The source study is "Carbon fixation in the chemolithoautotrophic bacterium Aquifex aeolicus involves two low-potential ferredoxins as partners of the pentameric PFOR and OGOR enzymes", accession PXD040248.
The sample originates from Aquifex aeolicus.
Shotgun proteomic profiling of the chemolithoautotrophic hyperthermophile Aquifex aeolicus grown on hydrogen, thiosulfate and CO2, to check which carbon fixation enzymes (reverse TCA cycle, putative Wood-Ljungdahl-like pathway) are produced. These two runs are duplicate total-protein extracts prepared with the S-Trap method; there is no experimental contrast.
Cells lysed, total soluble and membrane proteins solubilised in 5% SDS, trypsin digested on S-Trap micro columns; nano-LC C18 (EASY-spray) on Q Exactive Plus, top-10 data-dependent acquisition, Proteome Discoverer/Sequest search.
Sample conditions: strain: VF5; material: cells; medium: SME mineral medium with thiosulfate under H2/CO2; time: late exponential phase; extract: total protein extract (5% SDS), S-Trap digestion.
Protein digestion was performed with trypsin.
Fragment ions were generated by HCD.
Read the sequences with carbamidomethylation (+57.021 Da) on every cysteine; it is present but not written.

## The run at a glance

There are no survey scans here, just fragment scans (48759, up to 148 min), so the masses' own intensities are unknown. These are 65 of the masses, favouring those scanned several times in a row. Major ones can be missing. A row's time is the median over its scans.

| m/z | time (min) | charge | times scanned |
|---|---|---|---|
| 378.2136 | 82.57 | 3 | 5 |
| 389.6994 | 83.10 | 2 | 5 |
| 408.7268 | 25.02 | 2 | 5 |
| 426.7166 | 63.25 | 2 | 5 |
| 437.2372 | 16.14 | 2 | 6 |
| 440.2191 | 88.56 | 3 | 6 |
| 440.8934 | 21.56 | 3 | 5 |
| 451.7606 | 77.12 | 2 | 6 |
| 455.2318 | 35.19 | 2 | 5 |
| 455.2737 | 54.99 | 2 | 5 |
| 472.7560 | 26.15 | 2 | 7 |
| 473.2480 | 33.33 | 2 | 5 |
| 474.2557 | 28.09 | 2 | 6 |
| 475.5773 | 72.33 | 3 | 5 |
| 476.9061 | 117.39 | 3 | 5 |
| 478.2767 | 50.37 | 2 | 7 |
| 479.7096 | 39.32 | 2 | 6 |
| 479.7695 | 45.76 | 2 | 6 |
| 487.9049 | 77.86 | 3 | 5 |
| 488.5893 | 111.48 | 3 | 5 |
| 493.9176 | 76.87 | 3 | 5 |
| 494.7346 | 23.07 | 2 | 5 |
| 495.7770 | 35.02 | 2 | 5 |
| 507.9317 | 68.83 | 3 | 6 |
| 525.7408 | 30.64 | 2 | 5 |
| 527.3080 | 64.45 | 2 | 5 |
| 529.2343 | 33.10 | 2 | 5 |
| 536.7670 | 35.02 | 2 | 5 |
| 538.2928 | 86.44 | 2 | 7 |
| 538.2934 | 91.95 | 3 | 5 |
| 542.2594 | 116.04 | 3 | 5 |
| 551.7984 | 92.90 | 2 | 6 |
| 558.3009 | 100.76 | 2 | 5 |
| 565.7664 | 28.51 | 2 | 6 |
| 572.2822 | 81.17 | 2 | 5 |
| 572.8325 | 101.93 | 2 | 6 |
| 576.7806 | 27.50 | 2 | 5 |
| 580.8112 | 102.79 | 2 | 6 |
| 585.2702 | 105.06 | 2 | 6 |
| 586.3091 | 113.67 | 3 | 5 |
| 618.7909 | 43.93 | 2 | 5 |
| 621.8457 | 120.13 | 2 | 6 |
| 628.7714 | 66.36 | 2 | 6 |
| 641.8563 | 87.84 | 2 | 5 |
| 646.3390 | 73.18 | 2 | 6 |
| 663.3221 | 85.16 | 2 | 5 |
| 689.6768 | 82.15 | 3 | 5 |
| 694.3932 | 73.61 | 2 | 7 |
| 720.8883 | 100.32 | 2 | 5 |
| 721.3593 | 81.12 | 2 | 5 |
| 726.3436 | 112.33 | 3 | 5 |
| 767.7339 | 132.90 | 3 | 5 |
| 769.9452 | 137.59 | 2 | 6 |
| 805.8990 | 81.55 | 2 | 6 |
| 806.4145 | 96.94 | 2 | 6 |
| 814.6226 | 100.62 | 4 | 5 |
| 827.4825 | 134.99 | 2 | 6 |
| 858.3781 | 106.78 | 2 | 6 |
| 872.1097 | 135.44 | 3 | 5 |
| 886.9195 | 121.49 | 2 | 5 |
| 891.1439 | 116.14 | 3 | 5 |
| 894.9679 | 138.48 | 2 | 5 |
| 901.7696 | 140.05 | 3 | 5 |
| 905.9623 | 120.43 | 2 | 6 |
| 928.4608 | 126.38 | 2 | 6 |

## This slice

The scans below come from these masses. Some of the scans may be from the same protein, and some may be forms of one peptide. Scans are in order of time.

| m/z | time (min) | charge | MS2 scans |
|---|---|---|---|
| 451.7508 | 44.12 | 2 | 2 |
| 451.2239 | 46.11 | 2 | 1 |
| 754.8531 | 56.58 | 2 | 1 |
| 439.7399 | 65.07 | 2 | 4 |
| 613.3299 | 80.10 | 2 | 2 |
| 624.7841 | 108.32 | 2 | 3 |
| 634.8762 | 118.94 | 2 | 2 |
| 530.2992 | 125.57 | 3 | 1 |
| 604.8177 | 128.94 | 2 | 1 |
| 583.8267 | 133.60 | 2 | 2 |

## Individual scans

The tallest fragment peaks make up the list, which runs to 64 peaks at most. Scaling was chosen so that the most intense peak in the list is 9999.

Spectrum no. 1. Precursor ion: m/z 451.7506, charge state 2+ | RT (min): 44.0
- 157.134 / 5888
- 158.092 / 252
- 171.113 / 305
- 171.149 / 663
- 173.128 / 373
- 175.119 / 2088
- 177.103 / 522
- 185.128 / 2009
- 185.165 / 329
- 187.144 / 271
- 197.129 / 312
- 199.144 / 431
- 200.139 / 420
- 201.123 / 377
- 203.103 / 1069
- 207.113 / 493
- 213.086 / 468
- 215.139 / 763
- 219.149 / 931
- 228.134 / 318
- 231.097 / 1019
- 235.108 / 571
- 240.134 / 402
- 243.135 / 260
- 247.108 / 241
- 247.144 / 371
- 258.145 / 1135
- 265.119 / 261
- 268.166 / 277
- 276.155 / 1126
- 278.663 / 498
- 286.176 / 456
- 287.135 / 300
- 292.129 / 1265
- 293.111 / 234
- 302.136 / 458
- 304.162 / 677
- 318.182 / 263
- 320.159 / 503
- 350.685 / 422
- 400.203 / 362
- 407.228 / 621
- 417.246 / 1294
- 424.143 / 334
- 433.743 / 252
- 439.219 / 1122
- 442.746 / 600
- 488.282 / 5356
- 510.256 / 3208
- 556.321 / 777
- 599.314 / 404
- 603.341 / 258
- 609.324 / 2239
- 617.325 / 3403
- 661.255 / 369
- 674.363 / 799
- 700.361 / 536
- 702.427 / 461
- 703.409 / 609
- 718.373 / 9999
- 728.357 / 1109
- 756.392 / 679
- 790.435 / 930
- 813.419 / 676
Matches:
1) ALTEAIER	0.99
From: 4-vinyl reductase 4VR domain-containing protein (aq_1655, O67571)
What each peak is: 175.119 is y1 +R | 304.162 is y2 +E | 417.246 is y3 +I | 488.282 is y4 +A | 617.325 is y5 +E | 718.373 is y6 +T | 185.128 is b2 +AL | 286.176 is b3 +T | 158.092 is y1-NH3 | 287.135 is y2-NH3 | 599.314 is y5-H2O | 700.361 is y6-H2O | 350.685 is y6-H2O++ | 407.228 is y7-H2O++ | 268.166 is b3-H2O | 157.134 is a2 | 442.746 is parent-H2O++ | 187.144 is int(LT-CO) | 197.129 is int(LT-H2O) | 203.103 is int(TE-CO) | 213.086 is int(TE-H2O) | 215.139 is int(LT) | 231.097 is int(TE) | 243.135 is int(IE) | 302.136 is int(TEA)
Probably co-isolated: SGFVAYEK/2 at m/z 450.73, with 276.155 is y2 | 292.129 is b3 | 439.219 is y3 | 510.256 is y4 | 609.324 is y5 | 756.392 is y6 | 813.419 is y7

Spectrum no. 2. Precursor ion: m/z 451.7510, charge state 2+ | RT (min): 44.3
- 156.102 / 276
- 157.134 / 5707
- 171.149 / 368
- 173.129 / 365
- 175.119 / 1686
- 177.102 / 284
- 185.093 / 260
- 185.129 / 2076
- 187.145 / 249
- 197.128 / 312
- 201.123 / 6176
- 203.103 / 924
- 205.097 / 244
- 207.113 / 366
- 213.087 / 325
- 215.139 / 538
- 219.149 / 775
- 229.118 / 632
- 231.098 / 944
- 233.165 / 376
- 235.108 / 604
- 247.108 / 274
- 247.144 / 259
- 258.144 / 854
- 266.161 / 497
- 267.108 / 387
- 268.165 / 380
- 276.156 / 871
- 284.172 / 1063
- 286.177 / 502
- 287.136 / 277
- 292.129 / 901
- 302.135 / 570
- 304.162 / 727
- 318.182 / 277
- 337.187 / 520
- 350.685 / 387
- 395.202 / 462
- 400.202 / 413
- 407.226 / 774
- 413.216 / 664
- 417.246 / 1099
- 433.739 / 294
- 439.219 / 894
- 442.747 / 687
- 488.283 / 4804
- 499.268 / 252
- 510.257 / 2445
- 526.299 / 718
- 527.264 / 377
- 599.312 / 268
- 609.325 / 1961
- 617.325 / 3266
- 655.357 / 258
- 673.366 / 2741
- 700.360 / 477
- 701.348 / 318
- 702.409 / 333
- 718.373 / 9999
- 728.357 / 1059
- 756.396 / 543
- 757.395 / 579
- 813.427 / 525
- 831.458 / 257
The same precursor as scan 1 and at about the same time. Recurring here: that scan's b2, b3, y1, y2, y3, y4, y5 and y6.
Matches:
1) ALTEAIER	0.99
From: 4-vinyl reductase 4VR domain-containing protein (aq_1655, O67571)
What each peak is: 175.119 is y1 +R | 304.162 is y2 +E | 417.246 is y3 +I | 488.283 is y4 +A | 617.325 is y5 +E | 718.373 is y6 +T | 831.458 is y7 +L | 185.129 is b2 +AL | 286.177 is b3 +T | 287.136 is y2-NH3 | 599.312 is y5-H2O | 700.360 is y6-H2O | 701.348 is y6-NH3 | 350.685 is y6-H2O++ | 407.226 is y7-H2O++ | 268.165 is b3-H2O | 157.134 is a2 | 442.747 is parent-H2O++ | 187.145 is int(LT-CO) | 197.128 is int(LT-H2O) | 203.103 is int(TE-CO) | 213.087 is int(TE-H2O) | 215.139 is int(LT) | 231.098 is int(TE) | 302.135 is int(TEA)
Probably co-isolated: SGFVAYEK/2 at m/z 450.73, with 276.156 is y2 | 292.129 is b3 | 439.219 is y3 | 510.257 is y4 | 609.325 is y5 | 756.396 is y6

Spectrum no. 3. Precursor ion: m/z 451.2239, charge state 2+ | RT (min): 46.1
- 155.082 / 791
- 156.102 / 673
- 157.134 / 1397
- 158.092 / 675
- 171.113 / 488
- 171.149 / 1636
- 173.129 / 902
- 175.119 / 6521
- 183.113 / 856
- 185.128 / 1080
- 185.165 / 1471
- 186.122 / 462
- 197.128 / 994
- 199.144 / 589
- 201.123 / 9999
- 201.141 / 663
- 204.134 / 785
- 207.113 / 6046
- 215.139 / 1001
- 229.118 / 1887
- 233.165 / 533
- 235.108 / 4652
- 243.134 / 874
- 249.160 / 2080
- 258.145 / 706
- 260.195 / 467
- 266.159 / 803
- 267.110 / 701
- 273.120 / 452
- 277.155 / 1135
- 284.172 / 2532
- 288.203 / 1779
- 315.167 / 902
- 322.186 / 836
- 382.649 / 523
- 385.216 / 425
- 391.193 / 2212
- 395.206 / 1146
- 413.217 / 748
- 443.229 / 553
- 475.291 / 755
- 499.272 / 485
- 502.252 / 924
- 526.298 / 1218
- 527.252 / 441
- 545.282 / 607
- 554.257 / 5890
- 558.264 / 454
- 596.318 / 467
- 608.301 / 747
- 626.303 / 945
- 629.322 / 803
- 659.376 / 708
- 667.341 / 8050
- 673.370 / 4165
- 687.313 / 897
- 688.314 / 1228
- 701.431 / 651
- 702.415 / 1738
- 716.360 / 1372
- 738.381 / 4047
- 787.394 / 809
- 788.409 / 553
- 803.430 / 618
Matches:
1) YAIYTDR	0.99
From: 4-vinyl reductase 4VR domain-containing protein (aq_1655, O67571)
What each peak is: 175.119 is y1 +R | 391.193 is y3 +TD | 554.257 is y4 +Y | 667.341 is y5 +I | 738.381 is y6 +A | 235.108 is b2 +YA | 158.092 is y1-NH3 | 273.120 is y2-NH3 | 207.113 is a2

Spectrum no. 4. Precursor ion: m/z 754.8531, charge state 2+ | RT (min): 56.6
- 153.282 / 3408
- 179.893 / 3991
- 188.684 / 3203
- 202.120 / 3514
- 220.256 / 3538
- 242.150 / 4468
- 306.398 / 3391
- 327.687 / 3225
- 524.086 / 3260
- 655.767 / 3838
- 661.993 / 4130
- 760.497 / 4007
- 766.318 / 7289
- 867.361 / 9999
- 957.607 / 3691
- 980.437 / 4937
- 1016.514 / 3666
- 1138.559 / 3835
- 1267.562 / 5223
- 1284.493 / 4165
Matches: no reliable match

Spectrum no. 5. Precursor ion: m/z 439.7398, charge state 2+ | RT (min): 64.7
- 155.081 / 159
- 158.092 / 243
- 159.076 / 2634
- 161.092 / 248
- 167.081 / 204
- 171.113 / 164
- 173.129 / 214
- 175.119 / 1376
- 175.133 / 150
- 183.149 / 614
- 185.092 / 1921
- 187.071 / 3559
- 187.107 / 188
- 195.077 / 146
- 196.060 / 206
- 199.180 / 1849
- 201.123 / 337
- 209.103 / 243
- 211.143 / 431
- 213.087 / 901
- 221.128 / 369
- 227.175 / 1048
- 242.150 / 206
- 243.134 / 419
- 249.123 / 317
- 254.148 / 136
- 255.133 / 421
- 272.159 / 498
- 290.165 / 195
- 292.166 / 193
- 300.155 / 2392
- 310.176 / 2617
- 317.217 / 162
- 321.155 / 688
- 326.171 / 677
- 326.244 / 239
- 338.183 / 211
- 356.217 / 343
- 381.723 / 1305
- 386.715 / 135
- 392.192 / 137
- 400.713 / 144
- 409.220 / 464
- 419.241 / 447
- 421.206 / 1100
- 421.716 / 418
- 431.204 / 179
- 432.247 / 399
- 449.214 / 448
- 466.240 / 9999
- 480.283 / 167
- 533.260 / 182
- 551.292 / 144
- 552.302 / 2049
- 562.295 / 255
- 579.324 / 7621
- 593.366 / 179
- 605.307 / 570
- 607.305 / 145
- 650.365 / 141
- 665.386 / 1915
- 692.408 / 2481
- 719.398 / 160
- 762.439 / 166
Matches:
1) DALIGAYR	0.99
From: 4-vinyl reductase 4VR domain-containing protein (aq_1655, O67571)
What each peak is: 175.119 is y1 +R | 338.183 is y2 +Y | 409.220 is y3 +A | 466.240 is y4 +G | 579.324 is y5 +I | 290.165 is y5++ | 692.408 is y6 +L | 187.071 is b2 +DA | 300.155 is b3 +L | 158.092 is y1-NH3 | 321.155 is y2-NH3 | 392.192 is y3-NH3 | 449.214 is y4-NH3 | 562.295 is y5-NH3 | 159.076 is a2 | 272.159 is a3 | 171.113 is int(IG) | 199.180 is int(LI-CO) | 227.175 is int(LI) | 242.150 is int(IGA)
Probably co-isolated: DPLIEYK/2 at m/z 439.24, with 213.087 is b2 | 310.176 is y2 | 326.171 is b3 | 552.302 is y4 | 665.386 is y5 | 762.439 is y6

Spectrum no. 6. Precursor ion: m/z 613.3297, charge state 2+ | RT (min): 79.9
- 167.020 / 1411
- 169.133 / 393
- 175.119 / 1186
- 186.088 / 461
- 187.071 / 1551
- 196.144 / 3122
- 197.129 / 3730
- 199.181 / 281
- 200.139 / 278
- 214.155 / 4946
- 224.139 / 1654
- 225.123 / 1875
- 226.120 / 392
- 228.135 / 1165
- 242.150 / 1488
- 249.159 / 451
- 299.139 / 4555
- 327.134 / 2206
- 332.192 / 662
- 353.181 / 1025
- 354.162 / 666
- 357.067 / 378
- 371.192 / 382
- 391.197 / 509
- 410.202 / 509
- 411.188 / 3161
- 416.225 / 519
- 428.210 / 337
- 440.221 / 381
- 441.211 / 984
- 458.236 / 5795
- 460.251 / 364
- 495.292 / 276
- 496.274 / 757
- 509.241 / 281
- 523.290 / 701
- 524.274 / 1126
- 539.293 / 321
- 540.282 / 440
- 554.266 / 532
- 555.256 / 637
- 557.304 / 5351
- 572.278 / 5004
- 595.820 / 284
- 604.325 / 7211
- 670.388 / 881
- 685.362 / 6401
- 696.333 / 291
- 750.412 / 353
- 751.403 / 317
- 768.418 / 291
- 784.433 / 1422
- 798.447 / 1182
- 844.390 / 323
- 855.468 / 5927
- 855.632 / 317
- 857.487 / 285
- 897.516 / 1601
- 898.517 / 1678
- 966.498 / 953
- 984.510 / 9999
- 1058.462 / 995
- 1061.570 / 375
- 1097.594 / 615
Matches:
1) QIEGLLNPGER	0.99
From: Orotate phosphoribosyltransferase (pyrE, O67742)
What each peak is: 175.119 is y1 +R | 458.236 is y4 +PGE | 572.278 is y5 +N | 685.362 is y6 +L | 798.447 is y7 +L | 855.468 is y8 +G | 984.510 is y9 +E | 1097.594 is y10 +I | 242.150 is b2 +QI | 371.192 is b3 +E | 428.210 is b4 +G | 768.418 is b7 +LLN | 440.221 is y4-H2O | 441.211 is y4-NH3 | 554.266 is y5-H2O | 555.256 is y5-NH3 | 966.498 is y9-H2O | 224.139 is b2-H2O | 225.123 is b2-NH3 | 353.181 is b3-H2O | 354.162 is b3-NH3 | 410.202 is b4-H2O | 411.188 is b4-NH3 | 523.290 is b5-H2O | 524.274 is b5-NH3 | 750.412 is b7-H2O | 751.403 is b7-NH3 | 214.155 is a2 | 604.325 is parent-H2O++ | 187.071 is int(EG) | 200.139 is int(LN-CO) | 228.135 is int(LN)

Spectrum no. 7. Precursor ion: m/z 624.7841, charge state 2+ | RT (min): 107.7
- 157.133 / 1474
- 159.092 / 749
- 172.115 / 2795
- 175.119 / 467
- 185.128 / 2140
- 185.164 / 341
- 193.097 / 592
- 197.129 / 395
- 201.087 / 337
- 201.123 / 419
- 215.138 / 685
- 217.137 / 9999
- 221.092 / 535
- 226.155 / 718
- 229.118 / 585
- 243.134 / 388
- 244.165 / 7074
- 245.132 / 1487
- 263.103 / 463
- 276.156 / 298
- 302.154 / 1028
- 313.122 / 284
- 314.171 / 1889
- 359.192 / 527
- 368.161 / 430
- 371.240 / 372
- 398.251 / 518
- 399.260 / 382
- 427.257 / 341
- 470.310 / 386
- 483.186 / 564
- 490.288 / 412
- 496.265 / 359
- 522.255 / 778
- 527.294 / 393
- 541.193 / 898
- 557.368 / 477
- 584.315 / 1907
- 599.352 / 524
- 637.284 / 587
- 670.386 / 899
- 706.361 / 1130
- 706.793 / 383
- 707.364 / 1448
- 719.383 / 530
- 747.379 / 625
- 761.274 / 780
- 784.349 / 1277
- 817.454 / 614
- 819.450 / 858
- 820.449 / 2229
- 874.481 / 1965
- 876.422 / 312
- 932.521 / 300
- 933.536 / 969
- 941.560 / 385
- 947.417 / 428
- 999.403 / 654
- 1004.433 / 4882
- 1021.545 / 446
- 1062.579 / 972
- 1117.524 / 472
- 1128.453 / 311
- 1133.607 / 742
Matches:
1) MIGYFDYDPK	0.99
From: 4-vinyl reductase 4VR domain-containing protein (aq_1655, O67571)
What each peak is: 244.165 is y2 +PK | 359.192 is y3 +D | 522.255 is y4 +Y | 637.284 is y5 +D | 784.349 is y6 +F | 947.417 is y7 +Y | 1004.433 is y8 +G | 1117.524 is y9 +I | 245.132 is b2 +MI | 302.154 is b3 +G | 226.155 is y2-H2O | 217.137 is a2 | 193.097 is int(GY-CO) | 221.092 is int(GY) | 263.103 is int(FD) | 368.161 is int(GYF) | 483.186 is int(GYFD) | 541.193 is int(FDYD)
Probably co-isolated: LAEILSETLEK/2 at m/z 623.35, with 185.128 is b2 | 276.156 is y2 | 314.171 is b3 | 427.257 is b4 | 490.288 is y4 | 706.361 is y6 | 819.450 is y7

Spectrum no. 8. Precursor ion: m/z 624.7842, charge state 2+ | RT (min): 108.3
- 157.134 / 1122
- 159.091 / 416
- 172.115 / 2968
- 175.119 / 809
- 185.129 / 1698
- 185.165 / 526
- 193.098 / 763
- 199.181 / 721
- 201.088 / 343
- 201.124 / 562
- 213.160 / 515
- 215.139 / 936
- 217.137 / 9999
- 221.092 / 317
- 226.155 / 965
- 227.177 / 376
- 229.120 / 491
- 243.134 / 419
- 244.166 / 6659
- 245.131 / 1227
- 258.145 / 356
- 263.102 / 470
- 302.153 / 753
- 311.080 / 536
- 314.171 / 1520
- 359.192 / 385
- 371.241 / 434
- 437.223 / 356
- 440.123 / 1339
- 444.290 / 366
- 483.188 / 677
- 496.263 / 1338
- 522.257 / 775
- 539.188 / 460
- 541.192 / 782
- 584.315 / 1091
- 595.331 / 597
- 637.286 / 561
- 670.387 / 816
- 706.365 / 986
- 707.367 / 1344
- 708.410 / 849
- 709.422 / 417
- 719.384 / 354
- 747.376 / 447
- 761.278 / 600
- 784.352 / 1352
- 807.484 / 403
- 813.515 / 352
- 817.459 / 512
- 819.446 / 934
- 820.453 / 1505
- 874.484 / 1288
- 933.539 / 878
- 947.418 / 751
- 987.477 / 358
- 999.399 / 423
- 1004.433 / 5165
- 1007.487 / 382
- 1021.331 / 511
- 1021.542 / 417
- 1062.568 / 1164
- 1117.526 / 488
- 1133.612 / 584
The same precursor as scan 7. Recurring here: scan 7's y2, y3, y4, y5, y6, y7, y8 and y9.
Matches:
1) MIGYFDYDPK	0.99
From: 4-vinyl reductase 4VR domain-containing protein (aq_1655, O67571)
What each peak is: 244.166 is y2 +PK | 359.192 is y3 +D | 522.257 is y4 +Y | 637.286 is y5 +D | 784.352 is y6 +F | 947.418 is y7 +Y | 1004.433 is y8 +G | 1117.526 is y9 +I | 245.131 is b2 +MI | 302.153 is b3 +G | 226.155 is y2-H2O | 217.137 is a2 | 193.098 is int(GY-CO) | 221.092 is int(GY) | 263.102 is int(FD) | 483.188 is int(GYFD) | 541.192 is int(FDYD)

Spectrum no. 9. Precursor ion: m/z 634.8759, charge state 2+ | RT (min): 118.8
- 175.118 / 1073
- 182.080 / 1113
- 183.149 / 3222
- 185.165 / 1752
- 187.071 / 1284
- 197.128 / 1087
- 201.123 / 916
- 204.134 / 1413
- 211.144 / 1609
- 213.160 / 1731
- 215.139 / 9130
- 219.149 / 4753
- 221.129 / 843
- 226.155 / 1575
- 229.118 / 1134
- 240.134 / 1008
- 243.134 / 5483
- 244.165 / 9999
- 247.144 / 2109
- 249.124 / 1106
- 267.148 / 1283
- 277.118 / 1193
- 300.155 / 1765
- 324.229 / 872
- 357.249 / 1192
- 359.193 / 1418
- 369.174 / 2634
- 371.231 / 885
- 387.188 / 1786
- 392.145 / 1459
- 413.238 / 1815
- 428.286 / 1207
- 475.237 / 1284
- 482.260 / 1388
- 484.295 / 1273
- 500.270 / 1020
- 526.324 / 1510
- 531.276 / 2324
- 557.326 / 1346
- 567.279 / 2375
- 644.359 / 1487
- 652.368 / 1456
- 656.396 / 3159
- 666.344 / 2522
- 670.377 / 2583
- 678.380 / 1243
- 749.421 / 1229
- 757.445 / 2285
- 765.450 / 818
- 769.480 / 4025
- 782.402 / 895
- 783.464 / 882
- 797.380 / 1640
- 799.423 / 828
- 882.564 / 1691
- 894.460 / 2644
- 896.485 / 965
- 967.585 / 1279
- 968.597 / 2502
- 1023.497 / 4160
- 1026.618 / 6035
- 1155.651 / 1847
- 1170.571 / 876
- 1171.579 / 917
Matches:
1) IEGSILVEAIPK	0.99
From: 4-vinyl reductase 4VR domain-containing protein (aq_1655, O67571)
What each peak is: 244.165 is y2 +PK | 357.249 is y3 +I | 428.286 is y4 +A | 557.326 is y5 +E | 656.396 is y6 +V | 769.480 is y7 +L | 882.564 is y8 +I | 1026.618 is y10 +GS | 1155.651 is y11 +E | 243.134 is b2 +IE | 300.155 is b3 +G | 387.188 is b4 +S | 500.270 is b5 +I | 226.155 is y2-H2O | 369.174 is b4-H2O | 482.260 is b5-H2O | 215.139 is a2 | 359.193 is a4 | 183.149 is int(IP-CO) | 185.165 is int(LV-CO) | 187.071 is int(EG) | 201.123 is int(SI) | 211.144 is int(IP) | 213.160 is int(LV) | 229.118 is int(VE) | 371.231 is int(GSIL) | 413.238 is int(LVEA)
Probably co-isolated: VFEDIVSFEGK/2 at m/z 635.32, with 204.134 is y2 | 247.144 is b2 | 567.279 is y5 | 666.344 is y6 | 894.460 is y8 | 1023.497 is y9 | 1170.571 is y10

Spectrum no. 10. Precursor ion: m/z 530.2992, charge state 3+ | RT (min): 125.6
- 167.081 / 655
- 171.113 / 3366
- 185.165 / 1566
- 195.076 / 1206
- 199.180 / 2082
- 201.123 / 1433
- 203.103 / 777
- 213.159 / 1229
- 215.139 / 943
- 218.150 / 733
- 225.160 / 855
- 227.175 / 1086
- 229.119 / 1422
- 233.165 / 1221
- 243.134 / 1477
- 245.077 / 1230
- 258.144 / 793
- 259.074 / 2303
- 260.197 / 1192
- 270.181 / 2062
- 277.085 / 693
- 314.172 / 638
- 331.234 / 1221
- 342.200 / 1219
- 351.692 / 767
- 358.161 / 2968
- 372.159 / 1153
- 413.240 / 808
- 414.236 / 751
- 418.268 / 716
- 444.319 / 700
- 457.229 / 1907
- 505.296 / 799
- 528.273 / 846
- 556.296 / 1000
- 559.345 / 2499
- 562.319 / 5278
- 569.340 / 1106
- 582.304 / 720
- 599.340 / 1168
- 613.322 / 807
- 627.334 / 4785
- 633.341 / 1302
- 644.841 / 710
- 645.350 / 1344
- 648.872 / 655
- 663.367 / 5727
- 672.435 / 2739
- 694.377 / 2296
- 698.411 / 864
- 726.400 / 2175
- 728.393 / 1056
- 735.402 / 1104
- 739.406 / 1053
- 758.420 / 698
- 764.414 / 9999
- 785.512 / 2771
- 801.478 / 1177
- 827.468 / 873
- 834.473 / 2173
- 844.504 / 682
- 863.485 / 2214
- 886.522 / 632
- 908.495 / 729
Matches:
1) VAVLEDVVTTGSSALK	0.99
From: Orotate phosphoribosyltransferase (pyrE, O67742)
What each peak is: 260.197 is y2 +LK | 331.234 is y3 +A | 418.268 is y4 +S | 505.296 is y5 +S | 562.319 is y6 +G | 663.367 is y7 +T | 764.414 is y8 +T | 863.485 is y9 +V | 171.113 is b2 +VA | 270.181 is b3 +V | 627.334 is b6 +LED | 726.400 is b7 +V | 201.123 is y4-NH3++ | 645.350 is y7-H2O | 599.340 is a6 | 698.411 is a7 | 185.165 is int(VL-CO) | 203.103 is int(TT) | 213.159 is int(VL) | 215.139 is int(LE-CO) | 243.134 is int(LE) | 245.077 is int(ED) | 314.172 is int(DVV) | 342.200 is int(VLE) | 358.161 is int(LED) | 413.240 is int(AVLE) | 457.229 is int(VLED)

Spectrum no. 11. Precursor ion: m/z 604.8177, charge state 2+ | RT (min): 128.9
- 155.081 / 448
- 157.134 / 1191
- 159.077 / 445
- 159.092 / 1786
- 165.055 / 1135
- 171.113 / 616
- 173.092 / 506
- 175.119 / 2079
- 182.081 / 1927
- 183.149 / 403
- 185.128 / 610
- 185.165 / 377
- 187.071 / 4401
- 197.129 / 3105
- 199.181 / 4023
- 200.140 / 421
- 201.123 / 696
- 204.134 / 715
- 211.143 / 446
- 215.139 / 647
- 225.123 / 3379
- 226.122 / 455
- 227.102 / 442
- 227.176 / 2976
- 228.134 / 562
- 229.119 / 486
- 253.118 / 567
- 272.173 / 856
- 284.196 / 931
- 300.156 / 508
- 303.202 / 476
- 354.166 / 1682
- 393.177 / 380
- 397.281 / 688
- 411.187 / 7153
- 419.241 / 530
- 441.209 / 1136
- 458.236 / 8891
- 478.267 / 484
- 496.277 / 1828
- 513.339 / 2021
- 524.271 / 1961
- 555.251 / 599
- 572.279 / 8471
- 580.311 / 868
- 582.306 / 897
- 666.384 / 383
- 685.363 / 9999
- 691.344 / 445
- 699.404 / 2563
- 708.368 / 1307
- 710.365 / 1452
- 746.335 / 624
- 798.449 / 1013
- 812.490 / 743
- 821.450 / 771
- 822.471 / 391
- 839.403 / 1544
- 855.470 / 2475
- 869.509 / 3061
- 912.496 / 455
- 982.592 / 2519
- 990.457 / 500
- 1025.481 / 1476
Against scan 6, the neutral mass is about 17.02 Da lighter. The peaks in common include scan 6's y1, y4, y5, y6, y7 and y8. Shifted by that mass: scan 6's b2 to 225.123, b3 to 354.166, b4 to 411.187.
Matches:
1) [Gln->pyro-Glu]-QIEGLLNPGER	0.99
From: Orotate phosphoribosyltransferase (pyrE, O67742)
What each peak is: 175.119 is y1 +R | 458.236 is y4 +PGE | 572.279 is y5 +N | 685.363 is y6 +L | 798.449 is y7 +L | 855.470 is y8 +G | 225.123 is b2 +[Gln->pyro-Glu]-QI | 354.166 is b3 +E | 411.187 is b4 +G | 524.271 is b5 +L | 441.209 is y4-NH3 | 555.251 is y5-NH3 | 393.177 is b4-H2O | 197.129 is a2 | 496.277 is a5 | 155.081 is int(PG) | 159.077 is int(EG-CO) | 171.113 is int(GL) | 187.071 is int(EG) | 200.140 is int(LN-CO) | 228.134 is int(LN) | 284.196 is int(GLL) | 300.156 is int(IEG)
Probably co-isolated: LLLGIGEPLVGK/2 at m/z 604.88, with 204.134 is y2 | 227.176 is b2 | 303.202 is y3 | 397.281 is b4 | 513.339 is y5 | 699.404 is y7 | 812.490 is y8 | 869.509 is y9 | 982.592 is y10

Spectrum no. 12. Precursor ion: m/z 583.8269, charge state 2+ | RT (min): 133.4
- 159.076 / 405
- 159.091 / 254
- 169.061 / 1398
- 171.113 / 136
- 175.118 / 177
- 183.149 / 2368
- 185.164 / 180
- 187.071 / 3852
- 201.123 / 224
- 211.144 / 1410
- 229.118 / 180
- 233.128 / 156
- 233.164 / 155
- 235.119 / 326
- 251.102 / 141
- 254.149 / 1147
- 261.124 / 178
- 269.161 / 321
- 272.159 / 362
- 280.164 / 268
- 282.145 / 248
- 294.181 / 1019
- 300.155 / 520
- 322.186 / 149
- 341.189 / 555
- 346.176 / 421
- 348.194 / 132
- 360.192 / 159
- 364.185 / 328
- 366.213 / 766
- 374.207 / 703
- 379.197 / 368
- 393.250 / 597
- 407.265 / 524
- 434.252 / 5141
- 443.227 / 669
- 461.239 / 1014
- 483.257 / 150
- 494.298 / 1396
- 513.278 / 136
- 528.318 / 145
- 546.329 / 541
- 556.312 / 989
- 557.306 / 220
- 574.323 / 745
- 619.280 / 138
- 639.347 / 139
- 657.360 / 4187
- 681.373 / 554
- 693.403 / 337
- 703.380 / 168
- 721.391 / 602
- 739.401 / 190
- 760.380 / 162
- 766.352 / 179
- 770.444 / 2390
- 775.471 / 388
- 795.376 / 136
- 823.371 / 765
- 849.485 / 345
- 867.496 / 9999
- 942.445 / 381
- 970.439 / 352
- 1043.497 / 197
Matches:
1) EGIPLYSLFK	0.99
From: Orotate phosphoribosyltransferase (pyrE, O67742)
What each peak is: 294.181 is y2 +FK | 407.265 is y3 +L | 494.298 is y4 +S | 657.360 is y5 +Y | 770.444 is y6 +L | 867.496 is y7 +P | 434.252 is y7++ | 187.071 is b2 +EG | 300.155 is b3 +I | 760.380 is b7 | 639.347 is y5-H2O | 849.485 is y7-H2O | 169.061 is b2-H2O | 282.145 is b3-H2O | 379.197 is b4-H2O | 159.076 is a2 | 272.159 is a3 | 171.113 is int(GI) | 183.149 is int(IP-CO) | 201.123 is int(SL) | 211.144 is int(IP) | 251.102 is int(YS) | 346.176 is int(LYS-H2O) | 348.194 is int(SLF) | 364.185 is int(LYS) | 374.207 is int(PLY) | 461.239 is int(PLYS) | 574.323 is int(PLYSL) | 721.391 is int(PLYSLF)

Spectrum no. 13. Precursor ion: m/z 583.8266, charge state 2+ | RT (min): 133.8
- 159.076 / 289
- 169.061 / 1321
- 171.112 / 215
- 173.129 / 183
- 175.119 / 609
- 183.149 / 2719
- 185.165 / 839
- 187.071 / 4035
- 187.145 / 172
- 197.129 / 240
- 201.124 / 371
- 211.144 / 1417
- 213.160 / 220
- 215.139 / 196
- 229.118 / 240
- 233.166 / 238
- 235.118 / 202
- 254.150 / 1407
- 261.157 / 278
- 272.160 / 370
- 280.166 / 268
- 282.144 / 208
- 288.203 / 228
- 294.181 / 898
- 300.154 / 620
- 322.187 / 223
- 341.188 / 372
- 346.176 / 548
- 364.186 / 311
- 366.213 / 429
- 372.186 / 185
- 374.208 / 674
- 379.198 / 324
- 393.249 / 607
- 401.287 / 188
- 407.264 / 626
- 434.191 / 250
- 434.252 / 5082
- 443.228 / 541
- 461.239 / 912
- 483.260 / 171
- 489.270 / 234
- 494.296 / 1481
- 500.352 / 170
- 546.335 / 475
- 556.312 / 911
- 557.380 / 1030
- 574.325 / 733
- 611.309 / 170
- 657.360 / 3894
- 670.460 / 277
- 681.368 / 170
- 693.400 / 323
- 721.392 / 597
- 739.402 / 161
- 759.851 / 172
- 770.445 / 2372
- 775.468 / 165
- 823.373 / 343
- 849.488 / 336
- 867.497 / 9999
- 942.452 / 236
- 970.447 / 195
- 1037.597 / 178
Same precursor as scan 12 and at about the same time. Shared peaks include that scan's b3, y2, y3, y4, y5, y6, y7 and y7++.
Matches:
1) EGIPLYSLFK	0.99
From: Orotate phosphoribosyltransferase (pyrE, O67742)
What each peak is: 294.181 is y2 +FK | 407.264 is y3 +L | 494.296 is y4 +S | 657.360 is y5 +Y | 770.445 is y6 +L | 867.497 is y7 +P | 434.252 is y7++ | 1037.597 is y9 +GI | 187.071 is b2 +EG | 300.154 is b3 +I | 849.488 is y7-H2O | 169.061 is b2-H2O | 282.144 is b3-H2O | 379.198 is b4-H2O | 159.076 is a2 | 272.160 is a3 | 171.112 is int(GI) | 173.129 is int(SL-CO) | 183.149 is int(IP-CO) | 201.124 is int(SL) | 211.144 is int(IP) | 346.176 is int(LYS-H2O) | 364.186 is int(LYS) | 374.208 is int(PLY) | 461.239 is int(PLYS) | 574.325 is int(PLYSL) | 721.392 is int(PLYSLF)

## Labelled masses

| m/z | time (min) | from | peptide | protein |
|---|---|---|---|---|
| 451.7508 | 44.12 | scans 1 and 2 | ALTEAIER | 4-vinyl reductase 4VR domain-containing protein (O67571) |
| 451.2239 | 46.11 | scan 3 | YAIYTDR | 4-vinyl reductase 4VR domain-containing protein (O67571) |
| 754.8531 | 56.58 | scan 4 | no label | - |
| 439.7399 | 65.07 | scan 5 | DALIGAYR | 4-vinyl reductase 4VR domain-containing protein (O67571) |
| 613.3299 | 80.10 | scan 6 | QIEGLLNPGER | pyrE |
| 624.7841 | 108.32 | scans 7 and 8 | MIGYFDYDPK | 4-vinyl reductase 4VR domain-containing protein (O67571) |
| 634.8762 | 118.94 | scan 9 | IEGSILVEAIPK | 4-vinyl reductase 4VR domain-containing protein (O67571) |
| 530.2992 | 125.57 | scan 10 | VAVLEDVVTTGSSALK | pyrE |
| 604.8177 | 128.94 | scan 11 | [Gln->pyro-Glu]-QIEGLLNPGER | pyrE |
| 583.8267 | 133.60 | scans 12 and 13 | EGIPLYSLFK | pyrE |

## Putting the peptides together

- Scans 1, 2, 3, 5, 7, 8 and 9: 5 peptides of 4-vinyl reductase 4VR domain-containing protein (aq_1655, O67571). These scans cover residues 27-34, 42-49, 82-88, 105-114 and 120-131 of its 182 residues.
- Scans 6, 10, 11, 12 and 13: 3 peptides of Orotate phosphoribosyltransferase (pyrE, O67742). These scans cover residues 111-137 and 169-178 of its 183 residues.